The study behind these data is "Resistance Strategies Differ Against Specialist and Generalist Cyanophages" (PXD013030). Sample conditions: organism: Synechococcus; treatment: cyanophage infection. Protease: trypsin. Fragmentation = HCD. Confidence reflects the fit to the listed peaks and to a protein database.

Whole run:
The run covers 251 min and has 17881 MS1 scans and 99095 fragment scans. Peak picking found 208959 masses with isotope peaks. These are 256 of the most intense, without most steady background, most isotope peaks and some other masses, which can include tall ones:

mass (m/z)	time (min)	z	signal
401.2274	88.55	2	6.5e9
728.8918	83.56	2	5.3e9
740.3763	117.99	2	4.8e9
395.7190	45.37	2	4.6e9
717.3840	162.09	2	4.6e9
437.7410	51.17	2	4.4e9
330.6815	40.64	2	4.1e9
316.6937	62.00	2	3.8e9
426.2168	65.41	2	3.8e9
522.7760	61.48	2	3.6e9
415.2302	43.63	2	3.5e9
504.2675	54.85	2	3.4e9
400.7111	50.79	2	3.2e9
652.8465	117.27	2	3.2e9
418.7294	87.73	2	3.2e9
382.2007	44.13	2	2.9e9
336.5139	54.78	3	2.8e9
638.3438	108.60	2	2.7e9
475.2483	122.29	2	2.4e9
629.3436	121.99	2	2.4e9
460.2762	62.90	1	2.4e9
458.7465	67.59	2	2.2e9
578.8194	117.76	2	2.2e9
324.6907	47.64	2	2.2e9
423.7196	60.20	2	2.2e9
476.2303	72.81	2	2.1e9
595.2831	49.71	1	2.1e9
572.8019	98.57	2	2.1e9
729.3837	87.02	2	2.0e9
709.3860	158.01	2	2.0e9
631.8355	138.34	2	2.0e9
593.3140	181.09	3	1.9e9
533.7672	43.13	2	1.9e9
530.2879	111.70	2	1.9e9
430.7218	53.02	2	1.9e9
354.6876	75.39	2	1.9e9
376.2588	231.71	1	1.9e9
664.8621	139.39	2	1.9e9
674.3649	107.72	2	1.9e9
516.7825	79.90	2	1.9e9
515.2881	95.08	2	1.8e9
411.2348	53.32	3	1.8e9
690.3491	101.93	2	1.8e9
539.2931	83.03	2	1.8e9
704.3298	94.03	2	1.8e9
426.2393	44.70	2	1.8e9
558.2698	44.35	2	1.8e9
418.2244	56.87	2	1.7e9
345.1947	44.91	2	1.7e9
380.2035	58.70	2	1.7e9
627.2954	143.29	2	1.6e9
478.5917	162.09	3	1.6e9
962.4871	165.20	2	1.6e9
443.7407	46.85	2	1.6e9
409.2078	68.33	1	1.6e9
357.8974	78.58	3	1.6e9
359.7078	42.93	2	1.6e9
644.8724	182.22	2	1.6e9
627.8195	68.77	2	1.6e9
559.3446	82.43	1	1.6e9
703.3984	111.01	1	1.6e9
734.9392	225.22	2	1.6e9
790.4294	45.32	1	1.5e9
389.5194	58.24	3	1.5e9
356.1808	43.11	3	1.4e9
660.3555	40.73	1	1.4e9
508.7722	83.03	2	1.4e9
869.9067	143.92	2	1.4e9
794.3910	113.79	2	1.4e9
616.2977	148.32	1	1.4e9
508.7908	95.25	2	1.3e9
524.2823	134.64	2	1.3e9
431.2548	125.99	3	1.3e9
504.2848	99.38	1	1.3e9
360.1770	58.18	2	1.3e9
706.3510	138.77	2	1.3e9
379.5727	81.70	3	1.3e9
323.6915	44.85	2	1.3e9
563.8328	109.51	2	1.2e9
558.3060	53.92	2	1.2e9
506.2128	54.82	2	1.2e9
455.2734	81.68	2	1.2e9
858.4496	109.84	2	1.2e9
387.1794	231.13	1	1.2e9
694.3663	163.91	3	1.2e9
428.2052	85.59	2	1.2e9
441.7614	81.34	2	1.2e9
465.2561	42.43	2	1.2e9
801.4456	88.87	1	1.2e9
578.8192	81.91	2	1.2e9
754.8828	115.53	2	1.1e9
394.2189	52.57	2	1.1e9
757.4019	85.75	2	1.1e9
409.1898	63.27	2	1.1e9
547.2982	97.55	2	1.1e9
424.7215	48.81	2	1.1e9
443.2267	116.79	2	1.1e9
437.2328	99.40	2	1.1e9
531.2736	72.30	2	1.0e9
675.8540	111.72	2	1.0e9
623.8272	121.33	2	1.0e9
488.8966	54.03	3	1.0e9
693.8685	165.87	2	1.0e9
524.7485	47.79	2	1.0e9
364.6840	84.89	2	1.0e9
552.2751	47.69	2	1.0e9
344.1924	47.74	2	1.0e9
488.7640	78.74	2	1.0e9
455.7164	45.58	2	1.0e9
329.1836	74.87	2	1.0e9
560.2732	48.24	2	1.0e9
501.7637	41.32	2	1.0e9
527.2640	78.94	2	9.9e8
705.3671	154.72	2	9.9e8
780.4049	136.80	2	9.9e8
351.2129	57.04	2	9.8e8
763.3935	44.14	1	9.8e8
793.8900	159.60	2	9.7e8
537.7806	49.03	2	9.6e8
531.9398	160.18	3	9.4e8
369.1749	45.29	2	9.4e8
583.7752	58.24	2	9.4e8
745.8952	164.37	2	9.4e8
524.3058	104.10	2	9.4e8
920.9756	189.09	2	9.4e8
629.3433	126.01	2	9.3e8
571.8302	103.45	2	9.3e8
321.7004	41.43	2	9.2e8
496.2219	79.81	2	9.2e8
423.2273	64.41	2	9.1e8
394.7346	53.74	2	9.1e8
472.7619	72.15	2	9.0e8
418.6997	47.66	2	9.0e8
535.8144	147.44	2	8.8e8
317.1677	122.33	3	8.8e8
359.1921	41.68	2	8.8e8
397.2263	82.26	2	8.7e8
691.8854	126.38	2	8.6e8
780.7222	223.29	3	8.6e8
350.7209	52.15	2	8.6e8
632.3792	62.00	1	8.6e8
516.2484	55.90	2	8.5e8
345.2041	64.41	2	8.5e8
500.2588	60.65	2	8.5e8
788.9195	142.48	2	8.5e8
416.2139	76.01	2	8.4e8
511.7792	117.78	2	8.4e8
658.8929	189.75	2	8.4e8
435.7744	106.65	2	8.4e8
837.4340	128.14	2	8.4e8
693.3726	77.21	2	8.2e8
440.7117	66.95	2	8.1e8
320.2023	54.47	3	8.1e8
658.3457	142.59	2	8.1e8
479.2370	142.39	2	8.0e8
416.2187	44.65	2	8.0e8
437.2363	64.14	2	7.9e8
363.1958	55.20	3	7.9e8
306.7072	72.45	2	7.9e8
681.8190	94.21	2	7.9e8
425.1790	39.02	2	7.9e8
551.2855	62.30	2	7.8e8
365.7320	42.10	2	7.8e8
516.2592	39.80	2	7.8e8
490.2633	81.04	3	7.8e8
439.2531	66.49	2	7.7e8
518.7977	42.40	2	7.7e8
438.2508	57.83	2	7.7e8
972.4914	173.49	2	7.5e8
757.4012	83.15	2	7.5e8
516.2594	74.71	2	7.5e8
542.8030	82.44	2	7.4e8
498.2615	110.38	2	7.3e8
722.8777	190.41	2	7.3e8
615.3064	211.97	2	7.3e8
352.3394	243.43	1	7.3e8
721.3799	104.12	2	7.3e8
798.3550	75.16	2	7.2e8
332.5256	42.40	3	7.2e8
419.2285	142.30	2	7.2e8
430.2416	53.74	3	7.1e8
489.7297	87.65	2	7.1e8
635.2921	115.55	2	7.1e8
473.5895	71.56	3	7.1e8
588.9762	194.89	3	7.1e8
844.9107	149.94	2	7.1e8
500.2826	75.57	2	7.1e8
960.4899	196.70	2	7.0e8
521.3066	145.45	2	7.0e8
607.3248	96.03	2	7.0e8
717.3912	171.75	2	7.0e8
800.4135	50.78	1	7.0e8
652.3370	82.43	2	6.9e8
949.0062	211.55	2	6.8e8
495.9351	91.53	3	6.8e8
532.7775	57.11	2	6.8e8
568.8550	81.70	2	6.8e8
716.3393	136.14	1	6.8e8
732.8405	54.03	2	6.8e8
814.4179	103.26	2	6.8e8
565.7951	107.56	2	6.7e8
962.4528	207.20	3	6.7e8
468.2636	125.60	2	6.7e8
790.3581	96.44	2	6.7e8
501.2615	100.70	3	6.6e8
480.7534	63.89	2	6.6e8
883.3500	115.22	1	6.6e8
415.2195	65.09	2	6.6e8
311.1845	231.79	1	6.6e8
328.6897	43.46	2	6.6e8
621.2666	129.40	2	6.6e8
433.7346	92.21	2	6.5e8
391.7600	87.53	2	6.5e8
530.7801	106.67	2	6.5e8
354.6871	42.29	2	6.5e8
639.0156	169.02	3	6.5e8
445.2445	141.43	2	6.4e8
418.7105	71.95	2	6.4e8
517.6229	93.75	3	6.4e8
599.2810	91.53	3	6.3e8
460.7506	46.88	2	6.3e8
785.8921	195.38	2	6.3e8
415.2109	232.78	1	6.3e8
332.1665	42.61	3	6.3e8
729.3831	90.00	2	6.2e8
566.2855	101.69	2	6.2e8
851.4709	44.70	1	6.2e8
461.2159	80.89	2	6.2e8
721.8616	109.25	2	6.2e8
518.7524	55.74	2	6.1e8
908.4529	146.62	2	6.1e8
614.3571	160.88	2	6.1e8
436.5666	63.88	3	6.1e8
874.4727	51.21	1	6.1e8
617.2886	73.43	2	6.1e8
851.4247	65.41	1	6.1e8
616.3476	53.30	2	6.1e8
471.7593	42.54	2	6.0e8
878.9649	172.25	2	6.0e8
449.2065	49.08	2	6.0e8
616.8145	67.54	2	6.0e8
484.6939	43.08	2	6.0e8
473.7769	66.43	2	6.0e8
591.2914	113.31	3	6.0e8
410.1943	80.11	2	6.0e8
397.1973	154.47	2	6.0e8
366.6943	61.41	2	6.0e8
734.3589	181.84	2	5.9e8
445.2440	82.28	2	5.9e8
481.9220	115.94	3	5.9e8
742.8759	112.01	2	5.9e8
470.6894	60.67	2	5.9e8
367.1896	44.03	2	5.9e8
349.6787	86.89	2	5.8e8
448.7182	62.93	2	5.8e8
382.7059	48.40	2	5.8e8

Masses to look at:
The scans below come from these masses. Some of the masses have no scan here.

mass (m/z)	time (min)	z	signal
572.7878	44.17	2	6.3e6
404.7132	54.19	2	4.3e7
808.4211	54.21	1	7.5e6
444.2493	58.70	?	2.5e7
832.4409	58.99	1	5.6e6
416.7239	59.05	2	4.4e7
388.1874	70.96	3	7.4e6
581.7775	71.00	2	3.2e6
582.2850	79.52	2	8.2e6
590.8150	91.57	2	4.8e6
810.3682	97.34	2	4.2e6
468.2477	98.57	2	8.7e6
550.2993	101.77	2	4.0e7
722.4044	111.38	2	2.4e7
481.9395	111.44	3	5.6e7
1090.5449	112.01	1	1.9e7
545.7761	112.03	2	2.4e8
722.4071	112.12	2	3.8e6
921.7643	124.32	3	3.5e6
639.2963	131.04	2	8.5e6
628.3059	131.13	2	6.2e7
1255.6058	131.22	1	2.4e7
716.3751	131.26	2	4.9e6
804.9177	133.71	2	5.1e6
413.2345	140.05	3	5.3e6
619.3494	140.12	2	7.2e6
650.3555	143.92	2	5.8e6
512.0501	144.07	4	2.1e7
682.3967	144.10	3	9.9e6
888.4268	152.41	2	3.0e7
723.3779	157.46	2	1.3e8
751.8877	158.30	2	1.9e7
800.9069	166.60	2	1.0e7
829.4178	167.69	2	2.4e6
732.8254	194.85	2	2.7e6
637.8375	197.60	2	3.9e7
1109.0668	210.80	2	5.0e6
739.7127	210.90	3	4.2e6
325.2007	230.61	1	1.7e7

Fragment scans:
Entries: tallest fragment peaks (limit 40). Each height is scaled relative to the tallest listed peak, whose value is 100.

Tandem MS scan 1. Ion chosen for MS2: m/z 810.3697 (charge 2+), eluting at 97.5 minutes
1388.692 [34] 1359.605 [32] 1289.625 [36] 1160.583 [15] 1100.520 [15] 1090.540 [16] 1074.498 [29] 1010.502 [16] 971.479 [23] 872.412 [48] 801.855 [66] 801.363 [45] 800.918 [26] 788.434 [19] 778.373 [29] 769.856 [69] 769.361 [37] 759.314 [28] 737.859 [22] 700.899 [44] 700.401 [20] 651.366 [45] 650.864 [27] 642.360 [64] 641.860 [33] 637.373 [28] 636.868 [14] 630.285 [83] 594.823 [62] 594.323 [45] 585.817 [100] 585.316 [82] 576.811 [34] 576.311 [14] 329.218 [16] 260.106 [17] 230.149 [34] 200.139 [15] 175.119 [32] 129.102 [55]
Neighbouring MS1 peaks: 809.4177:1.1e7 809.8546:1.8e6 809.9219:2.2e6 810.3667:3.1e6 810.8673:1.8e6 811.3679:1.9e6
Fragment assignments: y1 (175.119); y8 (1074.498); y8-CH4SO (1010.502); a2 (200.139); precursor-CH4SO^2 (778.373); precursor-H2O^2 (801.363); precursor-NH3^2 (801.855)
Candidate peptides: {"QVM[+15.9949]GNPHLM[+15.9949]EFER": "possible, 60%", "another sequence or form": "possible, 40%"}
Looks chimeric with: MQDGSEVLEPDENR, charge 2, m/z 809.85; its peaks: b2 (260.106); y5 (630.285); y7 (872.412); y8 (971.479); y9 (1100.520); y12 (1359.605)

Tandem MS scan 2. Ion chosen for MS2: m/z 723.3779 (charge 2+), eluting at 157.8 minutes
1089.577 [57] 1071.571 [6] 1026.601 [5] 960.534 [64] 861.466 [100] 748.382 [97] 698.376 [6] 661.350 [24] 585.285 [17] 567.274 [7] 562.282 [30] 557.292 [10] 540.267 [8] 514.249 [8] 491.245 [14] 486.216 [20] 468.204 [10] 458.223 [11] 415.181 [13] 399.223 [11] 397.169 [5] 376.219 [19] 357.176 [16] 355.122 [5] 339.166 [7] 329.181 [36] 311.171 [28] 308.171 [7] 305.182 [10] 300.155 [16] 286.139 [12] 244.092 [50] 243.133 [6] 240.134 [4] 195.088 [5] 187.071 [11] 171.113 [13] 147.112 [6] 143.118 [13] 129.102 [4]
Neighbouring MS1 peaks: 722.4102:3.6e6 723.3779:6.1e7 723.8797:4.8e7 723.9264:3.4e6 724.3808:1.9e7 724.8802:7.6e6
Fragment assignments: y1 (147.112); y3 (305.182); y4 (376.219); y5 (491.245); y6 (562.282); y7 (661.350); y8 (748.382); y9 (861.466); y10 (960.534); y11 (1089.577); b2 (187.071); b3 (244.092); b4 (357.176); b5 (486.216); b6 (585.285); b7 (698.376); y1-H2O (129.102); y11-H2O (1071.571); b4-H2O (339.166); b5-H2O (468.204); b6-H2O (567.274); a4 (329.181); a5 (458.223); a6 (557.292); int(GL-CO) (143.118); int(GL) (171.113); int(LE) (243.133); int(DGL) (286.139); int(GLE) (300.155); int(GLEV) (399.223); int(DGLE) (415.181)
Candidate peptides: {"ADGLEVLSVADASAK": "confident, 99%"}

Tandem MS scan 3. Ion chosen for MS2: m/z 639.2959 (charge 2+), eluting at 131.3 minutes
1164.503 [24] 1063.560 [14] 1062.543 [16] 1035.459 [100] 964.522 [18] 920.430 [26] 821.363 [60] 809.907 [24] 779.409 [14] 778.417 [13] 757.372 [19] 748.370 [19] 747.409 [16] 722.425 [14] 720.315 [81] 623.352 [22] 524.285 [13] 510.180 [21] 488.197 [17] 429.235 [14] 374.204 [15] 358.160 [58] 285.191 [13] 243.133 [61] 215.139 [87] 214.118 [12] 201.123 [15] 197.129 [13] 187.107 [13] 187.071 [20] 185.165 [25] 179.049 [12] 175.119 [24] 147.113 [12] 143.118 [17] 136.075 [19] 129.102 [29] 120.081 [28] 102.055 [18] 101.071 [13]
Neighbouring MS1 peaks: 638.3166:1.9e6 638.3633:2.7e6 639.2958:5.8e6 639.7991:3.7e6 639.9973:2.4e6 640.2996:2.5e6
Fragment assignments: y5 (510.180); y7 (720.315); y8 (821.363); y9 (920.430); y10 (1035.459); y11 (1164.503); b2 (243.133); b3 (358.160); y2-H2O (187.071); a2 (215.139); int(VT) (201.123); immonium E (102.055)
Candidate peptides: {"LEDVTPLPEGEG with a sodium ion in place of a proton (+21.982 Da) (unlocalised)": "probable, 90%"}

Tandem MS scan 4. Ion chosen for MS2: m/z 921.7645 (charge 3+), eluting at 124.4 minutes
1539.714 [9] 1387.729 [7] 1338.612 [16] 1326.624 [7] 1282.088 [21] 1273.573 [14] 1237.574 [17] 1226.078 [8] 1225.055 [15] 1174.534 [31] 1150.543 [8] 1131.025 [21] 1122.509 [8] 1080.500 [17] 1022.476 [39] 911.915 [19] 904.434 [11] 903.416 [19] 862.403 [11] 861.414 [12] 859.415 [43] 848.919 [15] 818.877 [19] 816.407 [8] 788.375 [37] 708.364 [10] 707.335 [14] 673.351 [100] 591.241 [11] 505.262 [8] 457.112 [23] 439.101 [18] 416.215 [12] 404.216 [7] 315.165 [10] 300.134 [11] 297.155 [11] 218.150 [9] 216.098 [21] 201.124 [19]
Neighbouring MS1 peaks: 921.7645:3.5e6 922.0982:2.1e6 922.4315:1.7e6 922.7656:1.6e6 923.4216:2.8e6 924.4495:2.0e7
Fragment assignments: y2 (218.150); y4 (404.216); y5 (505.262); y7 (673.351); y8 (788.375); y9 (859.415); y10 (1022.476); y11 (1150.543); y12 (1237.574); y13 (1338.612); y20^2 (1080.500); y21^2 (1131.025); y22^2 (1174.534); y23^2 (1225.055); y24^2 (1282.088); b2 (201.124); b3 (315.165); b4 (416.215); b24^2 (1273.573); y21-NH3^2 (1122.509); b3-H2O (297.155); b16-H2O^2 (862.403); int(TN) (216.098)
Candidate peptides: {"VTNTSTGYLSHTYTSQYADPATGEAK": "confident, 99%"}

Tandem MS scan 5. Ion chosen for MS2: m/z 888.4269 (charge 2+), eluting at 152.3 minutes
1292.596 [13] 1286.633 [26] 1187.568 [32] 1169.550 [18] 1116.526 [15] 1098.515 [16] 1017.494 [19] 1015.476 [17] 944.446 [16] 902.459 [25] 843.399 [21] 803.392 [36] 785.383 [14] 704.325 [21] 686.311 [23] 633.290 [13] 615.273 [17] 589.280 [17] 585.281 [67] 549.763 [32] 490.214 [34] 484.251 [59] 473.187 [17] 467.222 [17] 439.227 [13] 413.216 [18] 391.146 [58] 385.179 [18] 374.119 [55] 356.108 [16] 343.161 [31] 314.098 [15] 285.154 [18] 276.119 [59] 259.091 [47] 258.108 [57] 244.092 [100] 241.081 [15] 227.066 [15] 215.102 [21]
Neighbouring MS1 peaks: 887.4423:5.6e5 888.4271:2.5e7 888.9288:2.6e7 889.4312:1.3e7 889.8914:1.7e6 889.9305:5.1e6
Fragment assignments: y2 (276.119); y3 (391.146); y4 (490.214); y5 (589.280); y12 (1292.596); b3 (285.154); b4 (413.216); b5 (484.251); b8 (843.399); b9 (944.446); b10 (1015.476); b11 (1116.526); b12 (1187.568); b13 (1286.633); y2-H2O (258.108); y2-NH3 (259.091); y3-NH3 (374.119); y4-NH3 (473.187); b5-NH3 (467.222); b11-H2O (1098.515); b12-H2O (1169.550); int(VD) (215.102); int(DQ) (244.092); int(VDQ) (343.161); int(GQQA) (385.179); int(PDFTAT) (633.290)
Candidate peptides: {"VGQQAPDFTATAVVDQE": "confident, 99%"}

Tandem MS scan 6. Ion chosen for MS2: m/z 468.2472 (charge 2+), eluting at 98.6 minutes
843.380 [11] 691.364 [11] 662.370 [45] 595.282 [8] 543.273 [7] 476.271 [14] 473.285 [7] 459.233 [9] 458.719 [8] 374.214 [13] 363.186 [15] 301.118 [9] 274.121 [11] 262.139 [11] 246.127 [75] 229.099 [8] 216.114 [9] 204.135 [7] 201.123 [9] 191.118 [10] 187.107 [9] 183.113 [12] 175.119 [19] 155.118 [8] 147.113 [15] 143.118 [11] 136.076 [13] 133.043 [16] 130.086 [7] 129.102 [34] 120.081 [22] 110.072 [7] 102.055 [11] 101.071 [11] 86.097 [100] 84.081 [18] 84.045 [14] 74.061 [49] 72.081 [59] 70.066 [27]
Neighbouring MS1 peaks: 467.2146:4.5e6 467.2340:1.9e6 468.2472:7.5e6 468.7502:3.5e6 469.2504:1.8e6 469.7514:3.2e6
Fragment assignments: y1 (147.113); y2 (262.139); y3 (363.186); y4 (476.271); y6 (662.370); b2 (274.121); y1-H2O (129.102); y1-NH3 (130.086); a1 (133.043); a2 (246.127); int(LS-H2O) (183.113); int(SV) (187.107); int(LS) (201.123); immonium V (72.081); immonium T (74.061); immonium K-NH3 (84.081); immonium L/I (86.097)
Candidate peptides: {"C[+57.0215]LSVLTDK": "confident, 99%"}

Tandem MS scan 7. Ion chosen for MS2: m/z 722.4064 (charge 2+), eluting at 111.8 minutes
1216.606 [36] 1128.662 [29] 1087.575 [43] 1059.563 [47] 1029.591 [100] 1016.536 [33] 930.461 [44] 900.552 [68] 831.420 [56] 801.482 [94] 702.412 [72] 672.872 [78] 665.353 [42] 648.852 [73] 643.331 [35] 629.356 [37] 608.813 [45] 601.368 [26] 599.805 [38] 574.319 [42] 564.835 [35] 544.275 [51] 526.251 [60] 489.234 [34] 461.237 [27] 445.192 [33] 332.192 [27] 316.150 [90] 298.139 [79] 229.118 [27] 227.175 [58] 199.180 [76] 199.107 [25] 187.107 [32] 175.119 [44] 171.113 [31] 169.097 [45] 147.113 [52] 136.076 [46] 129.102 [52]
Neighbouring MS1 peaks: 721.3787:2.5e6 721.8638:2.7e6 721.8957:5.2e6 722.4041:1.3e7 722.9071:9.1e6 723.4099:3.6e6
Fragment assignments: y1 (147.113); y3 (332.192); y4 (461.237); y5 (574.319); y6 (702.412); y7 (801.482); y8 (900.552); y9 (1029.591); y10 (1128.662); y10^2 (564.835); y11^2 (629.356); y12^2 (672.872); b2 (187.107); b3 (316.150); b6 (643.331); y1-H2O (129.102); b2-H2O (169.097); b3-H2O (298.139); b5-H2O (526.251); int(EV) (229.118); int(SEVE) (445.192)
Candidate peptides: {"VSEVEVVKLENAK": "confident, 99%"}

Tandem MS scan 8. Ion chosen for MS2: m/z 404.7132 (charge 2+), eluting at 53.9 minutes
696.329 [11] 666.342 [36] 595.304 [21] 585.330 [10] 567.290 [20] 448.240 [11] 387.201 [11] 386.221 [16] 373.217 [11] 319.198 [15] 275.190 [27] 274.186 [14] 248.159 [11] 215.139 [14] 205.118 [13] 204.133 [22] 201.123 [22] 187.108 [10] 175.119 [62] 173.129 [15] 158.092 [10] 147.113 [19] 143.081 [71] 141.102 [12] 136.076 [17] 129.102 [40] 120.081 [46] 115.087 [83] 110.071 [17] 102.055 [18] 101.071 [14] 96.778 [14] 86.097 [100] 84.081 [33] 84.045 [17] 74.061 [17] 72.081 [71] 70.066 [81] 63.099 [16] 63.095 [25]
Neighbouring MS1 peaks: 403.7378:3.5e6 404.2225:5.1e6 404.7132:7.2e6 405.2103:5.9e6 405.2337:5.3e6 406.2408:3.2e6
Fragment assignments: y1 (147.113); y2 (248.159); y3 (319.198); y4 (448.240); y5 (595.304); y6 (666.342); b2 (143.081); y1-H2O (129.102); a2 (115.087); immonium T (74.061); immonium E-H2O (84.045); immonium K-NH3 (84.081); immonium E (102.055); immonium F (120.081)
Candidate peptides: {"AAAFEATK": "confident, 99%"}

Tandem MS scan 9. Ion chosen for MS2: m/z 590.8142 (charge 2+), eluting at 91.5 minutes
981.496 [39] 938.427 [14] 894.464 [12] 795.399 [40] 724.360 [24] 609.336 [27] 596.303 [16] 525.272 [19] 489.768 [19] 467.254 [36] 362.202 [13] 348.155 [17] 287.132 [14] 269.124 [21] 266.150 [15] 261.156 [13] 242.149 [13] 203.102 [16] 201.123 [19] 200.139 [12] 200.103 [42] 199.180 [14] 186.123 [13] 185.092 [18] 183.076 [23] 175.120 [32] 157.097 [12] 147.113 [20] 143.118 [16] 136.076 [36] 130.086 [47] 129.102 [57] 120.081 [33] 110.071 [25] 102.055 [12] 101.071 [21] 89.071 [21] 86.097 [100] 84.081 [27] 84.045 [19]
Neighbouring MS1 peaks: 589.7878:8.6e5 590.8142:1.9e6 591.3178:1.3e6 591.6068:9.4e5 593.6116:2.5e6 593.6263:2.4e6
Fragment assignments: y2 (261.156); y3 (362.202); y4 (525.272); y5 (596.303); y9^2 (489.768); b2 (203.102); b2-H2O (185.092); immonium K-NH3 (84.081); immonium Y (136.076)
Candidate peptides: {"TTPSVVAYTKN": "probable, 90%"}

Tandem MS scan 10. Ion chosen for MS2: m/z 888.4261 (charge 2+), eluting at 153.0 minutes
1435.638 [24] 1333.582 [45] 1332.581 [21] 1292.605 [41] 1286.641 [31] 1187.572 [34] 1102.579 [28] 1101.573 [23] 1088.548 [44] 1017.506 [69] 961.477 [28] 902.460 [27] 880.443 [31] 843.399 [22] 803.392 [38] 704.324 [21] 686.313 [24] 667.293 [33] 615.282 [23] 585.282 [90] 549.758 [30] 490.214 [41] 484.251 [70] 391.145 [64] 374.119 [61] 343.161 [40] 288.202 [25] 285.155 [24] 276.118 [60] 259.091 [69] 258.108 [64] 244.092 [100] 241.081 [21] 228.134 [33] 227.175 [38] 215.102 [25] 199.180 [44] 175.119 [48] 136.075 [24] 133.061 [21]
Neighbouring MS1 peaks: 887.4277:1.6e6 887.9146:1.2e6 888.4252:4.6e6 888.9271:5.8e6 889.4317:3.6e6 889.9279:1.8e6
Same precursor as scan 5. Shared peaks include that scan's b5, b8, b12, b13, y2, y3, y4 and y12.
Fragment assignments: y2 (276.118); y3 (391.145); y4 (490.214); y12 (1292.605); b3 (285.155); b5 (484.251); b8 (843.399); b12 (1187.572); b13 (1286.641); y2-H2O (258.108); y2-NH3 (259.091); y3-NH3 (374.119); int(VDQ) (343.161)
Candidate peptides: {"VGQQAPDFTATAVVDQE": "probable, 90%"}

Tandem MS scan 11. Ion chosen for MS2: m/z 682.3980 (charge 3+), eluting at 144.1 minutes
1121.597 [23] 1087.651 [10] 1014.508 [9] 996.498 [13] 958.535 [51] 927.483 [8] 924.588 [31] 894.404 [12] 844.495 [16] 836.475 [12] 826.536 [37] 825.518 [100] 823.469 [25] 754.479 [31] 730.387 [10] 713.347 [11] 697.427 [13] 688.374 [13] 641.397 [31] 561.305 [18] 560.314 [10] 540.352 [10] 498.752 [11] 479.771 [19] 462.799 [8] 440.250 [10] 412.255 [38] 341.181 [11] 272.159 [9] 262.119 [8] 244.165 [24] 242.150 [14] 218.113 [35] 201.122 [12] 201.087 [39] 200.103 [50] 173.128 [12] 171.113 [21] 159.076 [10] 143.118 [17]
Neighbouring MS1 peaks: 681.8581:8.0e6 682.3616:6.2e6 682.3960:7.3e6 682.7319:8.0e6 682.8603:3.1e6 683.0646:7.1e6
Fragment assignments: y2 (244.165); y4 (412.255); y5 (540.352); y6 (641.397); y7 (754.479); y8 (825.518); y9 (924.588); y9^2 (462.799); y10 (1087.651); y15^2 (823.469); b2 (159.076); b3 (272.159); b7 (697.427); b8 (844.495); b9 (958.535); b9^2 (479.771); b10 (1121.597); b10^2 (561.305); int(VA-CO) (143.118); int(VA) (171.113); int(VT-CO) (173.128); int(VT) (201.122); int(FN) (262.119)
Candidate peptides: {"SAIKPVTFNYVALTKPAPK": "confident, 99%"}

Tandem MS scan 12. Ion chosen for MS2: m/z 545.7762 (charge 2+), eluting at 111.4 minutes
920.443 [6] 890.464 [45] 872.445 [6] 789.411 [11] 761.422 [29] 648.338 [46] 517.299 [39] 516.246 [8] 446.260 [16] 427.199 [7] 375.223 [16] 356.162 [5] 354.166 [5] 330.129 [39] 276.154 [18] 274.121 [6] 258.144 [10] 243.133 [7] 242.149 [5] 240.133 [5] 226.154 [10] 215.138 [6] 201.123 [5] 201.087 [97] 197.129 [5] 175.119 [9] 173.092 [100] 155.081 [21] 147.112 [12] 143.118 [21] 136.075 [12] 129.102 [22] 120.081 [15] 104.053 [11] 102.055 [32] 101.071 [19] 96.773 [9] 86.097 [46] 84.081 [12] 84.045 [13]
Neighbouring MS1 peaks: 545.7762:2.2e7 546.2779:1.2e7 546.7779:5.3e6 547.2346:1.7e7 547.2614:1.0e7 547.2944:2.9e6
Fragment assignments: y1 (147.112); y2 (276.154); y3 (375.223); y4 (446.260); y5 (517.299); y6 (648.338); y7 (761.422); y8 (890.464); b2 (201.087); b3 (330.129); y1-H2O (129.102); y2-H2O (258.144); y8-H2O (872.445); a2 (173.092); int(EL-CO) (215.138); int(AAV) (242.149); int(EL) (243.133); int(MAA) (274.121); immonium E-H2O (84.045); immonium K-NH3 (84.081); immonium L/I (86.097); immonium E (102.055); immonium M (104.053)
Candidate peptides: {"AEELMAAVEK": "confident, 99%"}

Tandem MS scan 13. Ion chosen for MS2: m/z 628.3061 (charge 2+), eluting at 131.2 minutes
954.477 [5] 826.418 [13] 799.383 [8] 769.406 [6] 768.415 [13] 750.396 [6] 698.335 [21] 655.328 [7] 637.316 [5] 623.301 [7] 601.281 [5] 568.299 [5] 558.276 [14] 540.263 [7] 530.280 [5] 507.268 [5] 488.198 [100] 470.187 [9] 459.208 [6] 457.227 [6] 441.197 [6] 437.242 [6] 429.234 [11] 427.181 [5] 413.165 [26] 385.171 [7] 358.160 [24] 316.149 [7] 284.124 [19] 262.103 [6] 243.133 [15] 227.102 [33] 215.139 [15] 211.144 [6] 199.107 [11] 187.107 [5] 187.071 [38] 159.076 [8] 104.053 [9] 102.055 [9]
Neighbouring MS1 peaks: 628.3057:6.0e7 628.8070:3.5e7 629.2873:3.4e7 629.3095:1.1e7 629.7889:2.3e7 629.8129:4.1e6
Relative to scan 3, the neutral mass is about 21.98 Da lighter. Recurring here: scan 3's b2 and b3. Shifted by that mass: scan 3's y5 to 488.198, y7 to 698.335, y8 to 799.383.
Fragment assignments: y3 (262.103); y5 (488.198); y6 (601.281); y7 (698.335); y8 (799.383); b2 (243.133); b3 (358.160); b4 (457.227); b5 (558.276); b6 (655.328); b7 (768.415); y2-H2O (187.071); y5-H2O (470.187); b5-H2O (540.263); b6-H2O (637.316); b7-H2O (750.396); a2 (215.139); a4 (429.234); a5 (530.280); int(TP) (199.107); int(PL) (211.144); int(PE) (227.102); int(PEG) (284.124); int(DVT) (316.149); int(PEGE) (413.165); int(PLPE) (437.242); int(PLPEGE) (623.301); immonium E (102.055)
Candidate peptides: {"LEDVTPLPEGEG": "confident, 99%"}

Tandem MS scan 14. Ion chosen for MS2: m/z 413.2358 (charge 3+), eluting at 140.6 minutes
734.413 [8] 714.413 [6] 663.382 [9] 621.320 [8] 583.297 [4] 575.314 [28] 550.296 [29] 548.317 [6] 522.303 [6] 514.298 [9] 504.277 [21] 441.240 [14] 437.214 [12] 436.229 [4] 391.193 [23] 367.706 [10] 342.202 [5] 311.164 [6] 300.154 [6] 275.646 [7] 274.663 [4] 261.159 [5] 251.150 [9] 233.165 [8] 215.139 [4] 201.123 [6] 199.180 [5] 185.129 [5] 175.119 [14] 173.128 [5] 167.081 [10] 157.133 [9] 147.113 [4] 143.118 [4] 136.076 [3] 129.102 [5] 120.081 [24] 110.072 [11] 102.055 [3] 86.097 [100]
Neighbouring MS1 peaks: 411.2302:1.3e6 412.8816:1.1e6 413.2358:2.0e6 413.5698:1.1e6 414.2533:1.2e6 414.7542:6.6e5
Fragment assignments: y1 (175.119); y3 (391.193); y4 (504.277); y5 (575.314); b2 (251.150); b4 (437.214); b5 (550.296); b6 (663.382); b7 (734.413); a5 (522.303); int(LA-CO) (157.133); int(LS-CO) (173.128); int(LA) (185.129); int(LS) (201.123); int(LGE) (300.154); immonium L/I (86.097); immonium E (102.055); immonium H (110.072)
Candidate peptides: {"HLGELLALSER": "confident, 99%"}

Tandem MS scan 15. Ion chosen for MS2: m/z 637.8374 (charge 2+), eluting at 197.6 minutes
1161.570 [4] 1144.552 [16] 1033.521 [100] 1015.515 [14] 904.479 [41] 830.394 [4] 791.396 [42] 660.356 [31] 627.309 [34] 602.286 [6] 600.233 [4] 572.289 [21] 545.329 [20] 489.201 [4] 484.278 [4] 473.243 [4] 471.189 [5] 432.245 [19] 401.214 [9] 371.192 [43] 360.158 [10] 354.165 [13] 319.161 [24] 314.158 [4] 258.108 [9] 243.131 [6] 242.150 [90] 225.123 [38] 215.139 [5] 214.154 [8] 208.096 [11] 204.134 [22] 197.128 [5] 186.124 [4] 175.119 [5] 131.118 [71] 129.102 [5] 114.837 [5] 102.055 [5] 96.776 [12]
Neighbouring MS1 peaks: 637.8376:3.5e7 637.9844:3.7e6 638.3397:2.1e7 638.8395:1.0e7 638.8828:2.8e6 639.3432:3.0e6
Fragment assignments: y2 (204.134); y3 (319.161); y4 (432.245); y5 (545.329); y6 (660.356); y7 (791.396); y8 (904.479); y9 (1033.521); y10 (1161.570); b2 (242.150); b3 (371.192); b4 (484.278); y1-H2O (129.102); y2-H2O (186.124); y9-H2O (1015.515); y10-NH3 (1144.552); y10-H2O^2 (572.289); b2-NH3 (225.123); b3-NH3 (354.165); a2 (214.154); int(QE) (258.108); int(LMD) (360.158); int(LMDL) (473.243); int(ELMD) (489.201); immonium E (102.055)
Candidate peptides: {"LQELMDLLDGK": "confident, 99%"}

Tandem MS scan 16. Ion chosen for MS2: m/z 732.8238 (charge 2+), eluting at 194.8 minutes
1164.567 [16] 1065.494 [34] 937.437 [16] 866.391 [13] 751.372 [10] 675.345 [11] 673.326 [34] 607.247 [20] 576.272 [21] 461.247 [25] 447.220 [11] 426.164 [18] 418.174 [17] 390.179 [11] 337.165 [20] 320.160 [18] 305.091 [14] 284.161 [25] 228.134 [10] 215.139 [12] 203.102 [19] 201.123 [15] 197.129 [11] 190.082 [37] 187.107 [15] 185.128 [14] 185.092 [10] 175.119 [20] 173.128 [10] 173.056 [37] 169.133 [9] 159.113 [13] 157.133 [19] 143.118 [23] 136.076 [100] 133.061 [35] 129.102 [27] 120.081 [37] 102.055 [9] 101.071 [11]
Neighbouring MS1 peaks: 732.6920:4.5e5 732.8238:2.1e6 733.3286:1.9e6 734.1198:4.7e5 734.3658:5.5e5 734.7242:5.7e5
Fragment assignments: y1 (133.061); y2 (190.082); y5 (447.220); y6 (607.247); b3 (320.160); y2-NH3 (173.056); a2 (129.102); int(GLG) (228.134); int(C[+57.0215]SG) (305.091); int(IC[+57.0215]SG) (418.174); int(YFD) (426.164); immonium F (120.081); immonium Y (136.076)
Candidate peptides: {"GVYFDYIC[+57.0215]SGLGN": "likely, 80%", "another sequence or form": "unlikely, 20%"}

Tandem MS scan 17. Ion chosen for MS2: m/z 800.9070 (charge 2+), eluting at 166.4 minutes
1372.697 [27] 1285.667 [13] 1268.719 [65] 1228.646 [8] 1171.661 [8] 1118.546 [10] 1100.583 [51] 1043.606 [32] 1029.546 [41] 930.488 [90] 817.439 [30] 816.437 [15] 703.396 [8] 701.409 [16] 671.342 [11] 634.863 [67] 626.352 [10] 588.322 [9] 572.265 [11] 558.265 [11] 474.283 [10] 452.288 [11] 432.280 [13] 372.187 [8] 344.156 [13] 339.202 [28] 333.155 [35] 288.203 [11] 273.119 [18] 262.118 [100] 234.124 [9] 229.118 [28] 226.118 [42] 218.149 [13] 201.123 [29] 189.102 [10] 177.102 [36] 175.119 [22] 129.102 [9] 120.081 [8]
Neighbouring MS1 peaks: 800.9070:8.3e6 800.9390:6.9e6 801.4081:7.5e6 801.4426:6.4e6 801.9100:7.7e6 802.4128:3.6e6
Fragment assignments: y1 (175.119); y2 (288.203); y3 (474.283); y4 (588.322); y5 (701.409); y6 (816.437); y7 (930.488); y8 (1029.546); y9 (1100.583); y10 (1228.646); y11 (1285.667); y12 (1372.697); b2 (229.118); b6 (572.265); b7 (671.342); a2 (201.123); int(SGQ) (273.119); int(SGQA) (344.156)
Candidate peptides: {"VESGQAVNDLNWLR": "confident, 99%"}

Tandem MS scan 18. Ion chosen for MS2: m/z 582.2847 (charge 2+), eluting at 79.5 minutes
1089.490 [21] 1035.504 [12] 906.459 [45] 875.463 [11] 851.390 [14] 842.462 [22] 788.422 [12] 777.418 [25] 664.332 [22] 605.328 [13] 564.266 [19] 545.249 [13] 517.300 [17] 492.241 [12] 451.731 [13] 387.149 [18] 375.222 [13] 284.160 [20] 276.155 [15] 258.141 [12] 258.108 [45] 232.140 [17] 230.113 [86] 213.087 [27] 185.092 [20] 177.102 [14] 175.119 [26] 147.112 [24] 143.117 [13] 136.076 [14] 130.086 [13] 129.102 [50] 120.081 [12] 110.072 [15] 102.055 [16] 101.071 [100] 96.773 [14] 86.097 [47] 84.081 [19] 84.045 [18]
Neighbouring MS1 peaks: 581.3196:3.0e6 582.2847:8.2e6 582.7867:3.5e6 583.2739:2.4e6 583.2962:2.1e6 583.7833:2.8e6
Against scan 12, this peptide measures about 73.02 Da heavier. Recurring here: scan 12's y1, y2, y3 and y5.
Fragment assignments: y1 (147.112); y2 (276.155); y3 (375.222); y5 (517.300); y6 (664.332); y7 (777.418); y8 (906.459); y9 (1035.504); b2 (258.108); b3 (387.149); y1-H2O (129.102); y1-NH3 (130.086); y8-CH4SO (842.462); a1 (101.071); a2 (230.113); immonium E-H2O (84.045); immonium K-NH3 (84.081); immonium L/I (86.097); immonium E (102.055)
Candidate peptides: {"[+57.0215]-AEELM[+15.9949]AAVEK": "likely, 80%", "AE[+57.0215]ELM[+15.9949]AAVEK": "unlikely, 5%", "another sequence or form": "unlikely, 15%"}
Too few site-determining ions to place the modification firmly.

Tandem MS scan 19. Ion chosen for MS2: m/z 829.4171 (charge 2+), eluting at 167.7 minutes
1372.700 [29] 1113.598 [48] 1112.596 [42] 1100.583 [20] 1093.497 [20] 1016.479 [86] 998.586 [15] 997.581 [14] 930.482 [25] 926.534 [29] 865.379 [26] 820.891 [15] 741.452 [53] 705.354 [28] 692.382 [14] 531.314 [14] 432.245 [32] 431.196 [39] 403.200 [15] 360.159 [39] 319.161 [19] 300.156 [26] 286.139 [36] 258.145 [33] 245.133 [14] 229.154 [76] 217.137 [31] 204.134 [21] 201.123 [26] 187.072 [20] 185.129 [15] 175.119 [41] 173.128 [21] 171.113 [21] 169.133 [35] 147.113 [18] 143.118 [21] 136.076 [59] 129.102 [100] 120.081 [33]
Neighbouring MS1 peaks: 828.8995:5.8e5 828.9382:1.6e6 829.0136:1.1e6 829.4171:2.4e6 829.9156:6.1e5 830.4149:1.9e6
Fragment assignments: y1 (175.119); y7 (930.482); y9 (1100.583); y12 (1372.700); b2 (286.139); a1 (129.102); a2 (258.145)
Candidate peptides: {"[+57.0215]-VESGQAVNDLNWLR": "unlikely, 30%", "VE[+57.0215]SGQAVNDLNWLR": "unlikely, 10%", "another sequence or form": "possible, 60%"}
Too few site-determining ions to place the modification firmly.

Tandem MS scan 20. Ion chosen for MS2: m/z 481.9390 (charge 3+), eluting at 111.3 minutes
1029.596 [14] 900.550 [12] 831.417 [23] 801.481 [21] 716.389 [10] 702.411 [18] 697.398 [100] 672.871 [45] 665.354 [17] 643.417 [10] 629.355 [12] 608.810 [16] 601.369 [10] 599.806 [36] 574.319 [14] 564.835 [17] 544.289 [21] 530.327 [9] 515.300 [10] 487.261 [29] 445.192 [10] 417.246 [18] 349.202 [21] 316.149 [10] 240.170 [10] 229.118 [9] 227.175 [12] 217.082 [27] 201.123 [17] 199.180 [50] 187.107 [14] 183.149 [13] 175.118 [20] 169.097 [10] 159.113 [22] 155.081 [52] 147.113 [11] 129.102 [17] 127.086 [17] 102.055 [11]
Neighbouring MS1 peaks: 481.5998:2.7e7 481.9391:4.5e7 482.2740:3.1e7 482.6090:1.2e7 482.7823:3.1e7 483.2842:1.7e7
Same neutral mass as scan 7, in a different charge state and at about the same time. Recurring here: scan 7's y5, y6, y7, y8, y9, y10^2, y11^2 and y12^2.
Fragment assignments: y1 (147.113); y5 (574.319); y6 (702.411); y7 (801.481); y8 (900.550); y9 (1029.596); y9^2 (515.300); y10^2 (564.835); y11^2 (629.355); y12^2 (672.871); b2 (187.107); b3 (316.149); y1-H2O (129.102); y2-NH3 (201.123); b2-H2O (169.097); a2 (159.113); int(SEVE) (445.192); immonium E (102.055)
Candidate peptides: {"VSEVEVVKLENAK": "confident, 99%"}

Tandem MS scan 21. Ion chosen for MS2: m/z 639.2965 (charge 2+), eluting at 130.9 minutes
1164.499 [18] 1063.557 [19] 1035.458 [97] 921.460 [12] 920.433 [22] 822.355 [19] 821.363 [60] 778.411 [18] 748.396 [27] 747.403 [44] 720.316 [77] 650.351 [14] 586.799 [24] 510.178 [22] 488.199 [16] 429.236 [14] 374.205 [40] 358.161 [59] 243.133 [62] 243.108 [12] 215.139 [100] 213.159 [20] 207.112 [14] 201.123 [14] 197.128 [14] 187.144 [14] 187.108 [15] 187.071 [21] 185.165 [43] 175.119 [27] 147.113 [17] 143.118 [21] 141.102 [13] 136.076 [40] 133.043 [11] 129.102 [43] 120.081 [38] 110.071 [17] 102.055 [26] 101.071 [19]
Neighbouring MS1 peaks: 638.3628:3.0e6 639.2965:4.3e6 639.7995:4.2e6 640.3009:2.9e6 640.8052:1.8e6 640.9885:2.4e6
The same precursor as scan 3 and at about the same time. A modification may sit on another residue here, which would move the fragments between the two sites. Recurring here: scan 3's b2, b3, y5, y7, y8, y9, y10 and y11.
Fragment assignments: y5 (510.178); y7 (720.316); y8 (821.363); y9 (920.433); y10 (1035.458); y11 (1164.499); b2 (243.133); b3 (358.161); a2 (215.139); int(EG) (187.071); int(VT) (201.123); immonium E (102.055)
Candidate peptides: {"LEDVTPLPEGEG, carrying a sodium ion in place of a proton (+21.982 Da) at an undetermined site": "probable, 90%"}

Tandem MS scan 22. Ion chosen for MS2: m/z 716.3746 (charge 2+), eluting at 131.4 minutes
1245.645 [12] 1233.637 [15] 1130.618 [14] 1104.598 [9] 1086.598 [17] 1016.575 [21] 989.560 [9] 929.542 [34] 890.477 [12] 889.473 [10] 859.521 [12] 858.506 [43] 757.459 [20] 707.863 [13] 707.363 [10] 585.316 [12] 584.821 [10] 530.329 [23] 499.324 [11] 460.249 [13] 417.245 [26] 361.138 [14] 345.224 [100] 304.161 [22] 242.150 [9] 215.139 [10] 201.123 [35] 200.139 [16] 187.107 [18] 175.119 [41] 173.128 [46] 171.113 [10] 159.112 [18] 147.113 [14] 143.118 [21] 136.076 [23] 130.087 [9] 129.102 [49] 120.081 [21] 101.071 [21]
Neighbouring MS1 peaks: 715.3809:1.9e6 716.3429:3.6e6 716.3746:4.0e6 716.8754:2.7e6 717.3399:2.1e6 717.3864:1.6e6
Fragment assignments: y1 (175.119); y2 (304.161); y3 (417.245); y4 (530.329); y6 (757.459); y7 (858.506); y8 (929.542); y9 (1016.575); y10 (1130.618); y11 (1245.645); b2 (187.107); a2 (159.112); precursor-NH3^2 (707.863)
Candidate peptides: {"VSDNSATNLLIER": "confident, 99%"}

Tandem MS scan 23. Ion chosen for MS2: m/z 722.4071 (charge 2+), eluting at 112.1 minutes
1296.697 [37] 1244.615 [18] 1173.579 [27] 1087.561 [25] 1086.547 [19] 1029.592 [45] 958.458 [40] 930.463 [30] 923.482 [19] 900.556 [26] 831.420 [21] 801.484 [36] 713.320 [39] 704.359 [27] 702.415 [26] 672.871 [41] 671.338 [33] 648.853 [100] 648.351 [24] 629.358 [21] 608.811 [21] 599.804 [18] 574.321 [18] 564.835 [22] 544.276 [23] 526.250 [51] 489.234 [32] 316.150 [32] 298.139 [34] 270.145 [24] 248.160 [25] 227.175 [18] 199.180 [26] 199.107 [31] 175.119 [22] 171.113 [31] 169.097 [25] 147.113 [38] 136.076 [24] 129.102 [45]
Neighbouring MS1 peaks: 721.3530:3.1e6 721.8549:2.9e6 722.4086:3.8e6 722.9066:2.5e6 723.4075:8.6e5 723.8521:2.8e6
Same precursor as scan 7 and at about the same time. Shared peaks include scan 7's y5, y6, y7, y8, y9, y10^2, y11^2 and y12^2.
Fragment assignments: y1 (147.113); y5 (574.321); y6 (702.415); y7 (801.484); y8 (900.556); y9 (1029.592); y10^2 (564.835); y11^2 (629.358); y12^2 (672.871); b3 (316.150); y1-H2O (129.102); b2-H2O (169.097); b3-H2O (298.139); b5-H2O (526.250)
Candidate peptides: {"VSEVEVVKLENAK": "confident, 99%"}
Looks chimeric with: TPASYEYNVAVTK, charge 2, m/z 721.86; its peaks: b2 (199.107); y2 (248.160); b3 (270.145); y8 (923.482); y9 (1086.547); y10 (1173.579); y11 (1244.615)

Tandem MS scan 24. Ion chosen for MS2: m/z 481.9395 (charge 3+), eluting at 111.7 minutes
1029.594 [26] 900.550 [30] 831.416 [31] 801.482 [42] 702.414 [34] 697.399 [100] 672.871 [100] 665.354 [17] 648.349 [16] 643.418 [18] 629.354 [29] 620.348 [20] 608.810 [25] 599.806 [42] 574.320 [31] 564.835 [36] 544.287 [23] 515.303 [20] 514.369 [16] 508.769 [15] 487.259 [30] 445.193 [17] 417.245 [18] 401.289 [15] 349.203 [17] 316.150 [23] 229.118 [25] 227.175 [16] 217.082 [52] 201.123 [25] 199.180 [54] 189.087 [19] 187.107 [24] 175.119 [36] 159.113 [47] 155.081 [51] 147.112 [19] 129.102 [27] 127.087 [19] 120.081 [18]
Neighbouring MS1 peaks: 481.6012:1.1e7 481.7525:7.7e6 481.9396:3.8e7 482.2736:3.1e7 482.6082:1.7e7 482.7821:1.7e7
The same precursor as scan 20 and at about the same time. Recurring here: scan 20's y6, y7, y8, y9, y9^2, y10^2, y11^2 and y12^2.
Fragment assignments: y1 (147.112); y5 (574.320); y6 (702.414); y7 (801.482); y8 (900.550); y9 (1029.594); y9^2 (515.303); y10^2 (564.835); y11^2 (629.354); y12^2 (672.871); b2 (187.107); b3 (316.150); y1-H2O (129.102); y2-NH3 (201.123); y11-H2O^2 (620.348); a2 (159.113); int(SE-CO) (189.087); int(SE) (217.082); int(EV) (229.118); int(SEVE) (445.193)
Candidate peptides: {"VSEVEVVKLENAK": "confident, 99%"}

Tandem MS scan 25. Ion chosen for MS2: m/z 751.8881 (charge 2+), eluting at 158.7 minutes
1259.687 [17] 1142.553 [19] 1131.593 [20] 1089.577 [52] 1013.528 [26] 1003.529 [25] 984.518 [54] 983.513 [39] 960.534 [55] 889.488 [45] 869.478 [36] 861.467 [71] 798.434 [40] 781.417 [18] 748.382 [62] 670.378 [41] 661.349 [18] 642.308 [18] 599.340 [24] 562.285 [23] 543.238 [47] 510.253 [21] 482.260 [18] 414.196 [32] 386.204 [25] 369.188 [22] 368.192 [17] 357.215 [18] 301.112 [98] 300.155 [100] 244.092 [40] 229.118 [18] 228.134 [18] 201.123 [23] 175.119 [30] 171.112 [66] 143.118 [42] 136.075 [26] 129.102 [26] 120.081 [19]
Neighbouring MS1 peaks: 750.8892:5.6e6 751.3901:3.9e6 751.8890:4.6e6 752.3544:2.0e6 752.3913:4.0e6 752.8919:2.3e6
Relative to scan 2, this peptide measures about 57.02 Da heavier. Recurring here: scan 2's y6, y7, y8, y9, y10 and y11. Shifted by that mass: scan 2's b2 to 244.092, b3 to 301.112, b4 to 414.196, b5 to 543.238, b6 to 642.308.
Fragment assignments: y6 (562.285); y7 (661.349); y8 (748.382); y9 (861.467); y10 (960.534); y11 (1089.577); y13 (1259.687); b2 (244.092); b3 (301.112); b4 (414.196); b5 (543.238); b6 (642.308); y1-H2O (129.102); y2-NH3 (201.123); a4 (386.204); int(GLE) (300.155)
Candidate peptides: {"[+57.0215]-ADGLEVLSVADASAK": "likely, 70%", "another sequence or form": "unlikely, 30%"}

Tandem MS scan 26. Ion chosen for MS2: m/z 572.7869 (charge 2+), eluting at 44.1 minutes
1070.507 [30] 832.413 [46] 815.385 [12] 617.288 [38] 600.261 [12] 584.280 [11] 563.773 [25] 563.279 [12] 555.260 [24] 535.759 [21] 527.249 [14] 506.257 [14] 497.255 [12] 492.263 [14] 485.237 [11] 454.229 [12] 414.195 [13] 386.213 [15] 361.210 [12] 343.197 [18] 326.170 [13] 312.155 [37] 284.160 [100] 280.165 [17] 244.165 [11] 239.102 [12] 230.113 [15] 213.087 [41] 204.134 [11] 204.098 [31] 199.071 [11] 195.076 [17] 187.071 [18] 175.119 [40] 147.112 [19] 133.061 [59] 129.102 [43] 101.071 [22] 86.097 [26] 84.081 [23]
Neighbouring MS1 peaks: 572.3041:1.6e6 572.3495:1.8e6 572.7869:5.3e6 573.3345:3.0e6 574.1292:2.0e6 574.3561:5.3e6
Fragment assignments: y1 (175.119); b5 (584.280); precursor-H2O^2 (563.773)
Candidate peptides: {"[+57.0215]-SARPDSEAVR": "unlikely, 25%", "SARPD[+57.0215]SEAVR": "unlikely, 5%", "another sequence or form": "likely, 70%"}
Too few site-determining ions to place the modification firmly.

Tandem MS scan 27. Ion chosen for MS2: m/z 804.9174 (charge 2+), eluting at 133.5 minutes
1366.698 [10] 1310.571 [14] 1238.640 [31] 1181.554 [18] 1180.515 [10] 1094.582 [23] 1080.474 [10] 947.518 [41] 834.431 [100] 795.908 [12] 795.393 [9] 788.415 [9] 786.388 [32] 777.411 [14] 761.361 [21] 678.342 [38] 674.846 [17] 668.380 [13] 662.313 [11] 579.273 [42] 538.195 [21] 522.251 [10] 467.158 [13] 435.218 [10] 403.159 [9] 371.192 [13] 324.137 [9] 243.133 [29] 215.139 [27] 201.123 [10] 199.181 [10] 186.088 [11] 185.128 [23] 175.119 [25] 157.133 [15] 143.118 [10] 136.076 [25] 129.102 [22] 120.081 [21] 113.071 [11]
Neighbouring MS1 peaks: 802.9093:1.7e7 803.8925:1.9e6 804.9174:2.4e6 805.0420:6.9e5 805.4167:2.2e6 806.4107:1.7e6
Fragment assignments: y5 (435.218); y6 (522.251); y7 (579.273); y8 (678.342); y9 (777.411); y10 (834.431); y11 (947.518); y12 (1094.582); y14 (1238.640); y15 (1366.698); b2 (243.133); b3 (371.192); b6 (662.313); y1-H2O (129.102); y15-H2O^2 (674.846); a2 (215.139); precursor-H2O^2 (795.908); int(QG) (186.088); immonium F (120.081)
Candidate peptides: {"IEQGSFIGVVGSSGSGK": "confident, 99%"}

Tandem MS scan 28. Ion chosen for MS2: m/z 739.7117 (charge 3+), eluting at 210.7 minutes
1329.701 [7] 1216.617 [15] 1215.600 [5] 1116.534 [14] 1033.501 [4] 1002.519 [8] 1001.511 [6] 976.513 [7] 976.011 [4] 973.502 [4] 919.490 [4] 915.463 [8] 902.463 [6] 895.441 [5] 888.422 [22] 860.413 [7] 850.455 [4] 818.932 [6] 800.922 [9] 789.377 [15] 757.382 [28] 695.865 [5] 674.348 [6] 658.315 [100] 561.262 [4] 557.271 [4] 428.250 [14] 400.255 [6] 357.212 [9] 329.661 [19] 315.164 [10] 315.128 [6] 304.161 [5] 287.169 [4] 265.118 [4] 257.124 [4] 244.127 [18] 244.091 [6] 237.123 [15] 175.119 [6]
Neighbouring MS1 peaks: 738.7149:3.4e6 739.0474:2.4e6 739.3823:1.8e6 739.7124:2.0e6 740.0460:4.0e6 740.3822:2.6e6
Fragment assignments: y1 (175.119); y2 (304.161); y4 (561.262); y5 (658.315); y5^2 (329.661); y6 (757.382); y7 (888.422); y8 (1001.511); y9 (1116.534); y10 (1215.600); y16^2 (895.441); b3 (244.127); b4 (357.212); b5 (428.250); b11 (1002.519); b13 (1216.617); b14 (1329.701); a5 (400.255); int(GGSL) (315.164)
Candidate peptides: {"SGVIAPYGGSLVDLMVPQEER": "confident, 99%"}

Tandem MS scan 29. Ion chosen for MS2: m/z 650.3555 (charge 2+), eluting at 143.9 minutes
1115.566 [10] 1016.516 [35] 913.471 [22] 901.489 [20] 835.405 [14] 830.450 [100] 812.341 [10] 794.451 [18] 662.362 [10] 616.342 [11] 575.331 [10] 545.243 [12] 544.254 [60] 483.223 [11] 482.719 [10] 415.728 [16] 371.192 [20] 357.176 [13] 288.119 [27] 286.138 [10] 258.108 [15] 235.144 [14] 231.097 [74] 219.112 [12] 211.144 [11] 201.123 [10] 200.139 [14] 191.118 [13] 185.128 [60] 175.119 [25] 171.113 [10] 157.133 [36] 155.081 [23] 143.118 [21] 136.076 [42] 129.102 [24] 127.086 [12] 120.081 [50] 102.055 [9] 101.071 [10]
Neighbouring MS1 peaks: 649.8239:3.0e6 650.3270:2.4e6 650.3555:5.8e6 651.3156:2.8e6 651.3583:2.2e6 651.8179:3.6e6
Fragment assignments: y1 (175.119); y5 (575.331); y6 (662.362); y8 (830.450); y8^2 (415.728); y9 (901.489); y10 (1016.516); b2 (185.128); a2 (157.133); int(VDA) (286.138); immonium F (120.081)
Candidate peptides: {"ALVDAPASPFVGR": "confident, 99%"}

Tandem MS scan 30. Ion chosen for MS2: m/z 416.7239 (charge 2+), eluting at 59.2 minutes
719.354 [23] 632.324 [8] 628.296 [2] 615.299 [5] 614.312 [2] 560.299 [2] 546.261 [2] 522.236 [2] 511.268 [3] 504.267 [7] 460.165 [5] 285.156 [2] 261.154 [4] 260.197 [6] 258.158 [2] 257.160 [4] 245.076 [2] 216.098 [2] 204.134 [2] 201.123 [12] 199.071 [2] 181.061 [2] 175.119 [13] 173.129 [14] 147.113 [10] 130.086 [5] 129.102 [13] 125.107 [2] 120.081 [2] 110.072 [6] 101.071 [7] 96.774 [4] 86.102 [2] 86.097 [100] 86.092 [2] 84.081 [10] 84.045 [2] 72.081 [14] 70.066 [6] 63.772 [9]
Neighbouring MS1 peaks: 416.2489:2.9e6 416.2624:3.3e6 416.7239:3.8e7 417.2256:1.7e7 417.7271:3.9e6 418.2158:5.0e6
Fragment assignments: y1 (147.113); y2 (260.197); y4 (504.267); y5 (632.324); y6 (719.354); b2 (201.123); y1-H2O (129.102); y1-NH3 (130.086); y5-H2O (614.312); y5-NH3 (615.299); a2 (173.129); int(SQ) (216.098); int(DE) (245.076); int(SQDE) (460.165); immonium E-H2O (84.045); immonium K-NH3 (84.081); immonium L/I (86.097); immonium Q (101.071)
Candidate peptides: {"LSQDEIK": "confident, 99%"}

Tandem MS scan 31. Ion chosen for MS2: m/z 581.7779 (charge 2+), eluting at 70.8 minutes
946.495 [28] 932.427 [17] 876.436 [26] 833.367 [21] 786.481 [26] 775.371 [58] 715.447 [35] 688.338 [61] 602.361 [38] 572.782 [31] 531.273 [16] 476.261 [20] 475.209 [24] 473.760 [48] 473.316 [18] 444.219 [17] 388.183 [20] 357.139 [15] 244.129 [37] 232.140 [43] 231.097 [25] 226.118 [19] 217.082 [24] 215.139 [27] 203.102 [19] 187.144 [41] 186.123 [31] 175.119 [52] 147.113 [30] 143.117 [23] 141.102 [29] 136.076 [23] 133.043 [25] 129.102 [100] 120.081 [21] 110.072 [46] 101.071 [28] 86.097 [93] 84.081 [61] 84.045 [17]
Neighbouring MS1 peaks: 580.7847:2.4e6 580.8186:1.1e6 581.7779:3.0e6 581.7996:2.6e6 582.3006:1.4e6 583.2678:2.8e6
Fragment assignments: y1 (175.119); y2 (232.140); y4 (444.219); y6 (688.338); y7 (775.371); b4 (388.183); b5 (475.209); immonium K-NH3 (84.081); immonium F (120.081)
Candidate peptides: {"SGN[+0.9840]KSPFPDGR": "probable, 95%"}

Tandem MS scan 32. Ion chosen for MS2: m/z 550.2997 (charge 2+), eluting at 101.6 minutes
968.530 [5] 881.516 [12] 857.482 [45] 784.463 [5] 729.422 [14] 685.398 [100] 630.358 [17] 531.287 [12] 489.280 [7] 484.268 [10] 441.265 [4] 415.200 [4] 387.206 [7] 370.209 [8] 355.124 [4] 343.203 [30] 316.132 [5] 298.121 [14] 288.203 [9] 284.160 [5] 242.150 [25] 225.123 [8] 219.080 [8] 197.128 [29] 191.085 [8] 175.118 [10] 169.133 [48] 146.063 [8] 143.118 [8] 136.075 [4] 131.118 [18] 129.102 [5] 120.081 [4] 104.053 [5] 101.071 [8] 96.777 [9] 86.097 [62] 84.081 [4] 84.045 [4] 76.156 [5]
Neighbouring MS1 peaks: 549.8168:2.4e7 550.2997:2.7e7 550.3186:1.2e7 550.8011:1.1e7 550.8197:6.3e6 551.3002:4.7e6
Fragment assignments: y1 (175.118); y4 (489.280); y6 (685.398); y6^2 (343.203); y7 (784.463); y8 (881.516); y8^2 (441.265); b2 (219.080); b3 (316.132); b4 (415.200); b3-H2O (298.121); a2 (191.085); a4 (387.206); int(SPV) (284.160); immonium Q-NH3 (84.045); immonium Q (101.071); immonium M (104.053)
Candidate peptides: {"MSPVPVSVQR": "confident, 99%"}
Looks chimeric with: IQQVVNELR, charge 2, m/z 549.82; its peaks: b2 (242.150); y2 (288.203); b3 (370.209); y4 (531.287); y5 (630.358); y6 (729.422); y7 (857.482)

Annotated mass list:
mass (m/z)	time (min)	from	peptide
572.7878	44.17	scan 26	[+57.0215]-SARPDSEAVR (only a guess)
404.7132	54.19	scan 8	AAAFEATK
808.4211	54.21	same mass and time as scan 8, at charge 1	AAAFEATK
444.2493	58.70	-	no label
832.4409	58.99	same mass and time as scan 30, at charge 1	LSQDEIK
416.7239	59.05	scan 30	LSQDEIK
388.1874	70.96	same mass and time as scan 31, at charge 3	SGN[+0.9840]KSPFPDGR
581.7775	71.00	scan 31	SGN[+0.9840]KSPFPDGR
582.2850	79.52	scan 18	[+57.0215]-AEELM[+15.9949]AAVEK (site uncertain)
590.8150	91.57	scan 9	TTPSVVAYTKN
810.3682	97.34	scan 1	QVM[+15.9949]GNPHLM[+15.9949]EFER (uncertain)
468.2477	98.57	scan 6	C[+57.0215]LSVLTDK
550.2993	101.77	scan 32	MSPVPVSVQR
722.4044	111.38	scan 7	VSEVEVVKLENAK
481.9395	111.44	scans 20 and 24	VSEVEVVKLENAK
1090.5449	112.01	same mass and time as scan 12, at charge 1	AEELMAAVEK
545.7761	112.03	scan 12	AEELMAAVEK
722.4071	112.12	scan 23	VSEVEVVKLENAK
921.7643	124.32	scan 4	VTNTSTGYLSHTYTSQYADPATGEAK
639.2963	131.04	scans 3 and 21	LEDVTPLPEGEG and a sodium ion in place of a proton (+21.982 Da), position not fixed by the fragments
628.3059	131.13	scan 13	LEDVTPLPEGEG
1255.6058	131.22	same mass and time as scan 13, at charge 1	LEDVTPLPEGEG
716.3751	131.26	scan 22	VSDNSATNLLIER
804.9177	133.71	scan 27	IEQGSFIGVVGSSGSGK
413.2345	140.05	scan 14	HLGELLALSER
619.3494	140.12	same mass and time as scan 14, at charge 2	HLGELLALSER
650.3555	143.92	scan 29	ALVDAPASPFVGR
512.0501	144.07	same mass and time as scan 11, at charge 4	SAIKPVTFNYVALTKPAPK
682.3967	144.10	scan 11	SAIKPVTFNYVALTKPAPK
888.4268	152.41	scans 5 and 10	VGQQAPDFTATAVVDQE
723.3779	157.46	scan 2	ADGLEVLSVADASAK
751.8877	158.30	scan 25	[+57.0215]-ADGLEVLSVADASAK (uncertain)
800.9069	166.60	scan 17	VESGQAVNDLNWLR
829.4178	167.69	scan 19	[+57.0215]-VESGQAVNDLNWLR (only a guess)
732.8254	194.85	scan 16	GVYFDYIC[+57.0215]SGLGN (uncertain)
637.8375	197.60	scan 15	LQELMDLLDGK
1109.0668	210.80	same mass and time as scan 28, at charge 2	SGVIAPYGGSLVDLMVPQEER
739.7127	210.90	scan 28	SGVIAPYGGSLVDLMVPQEER
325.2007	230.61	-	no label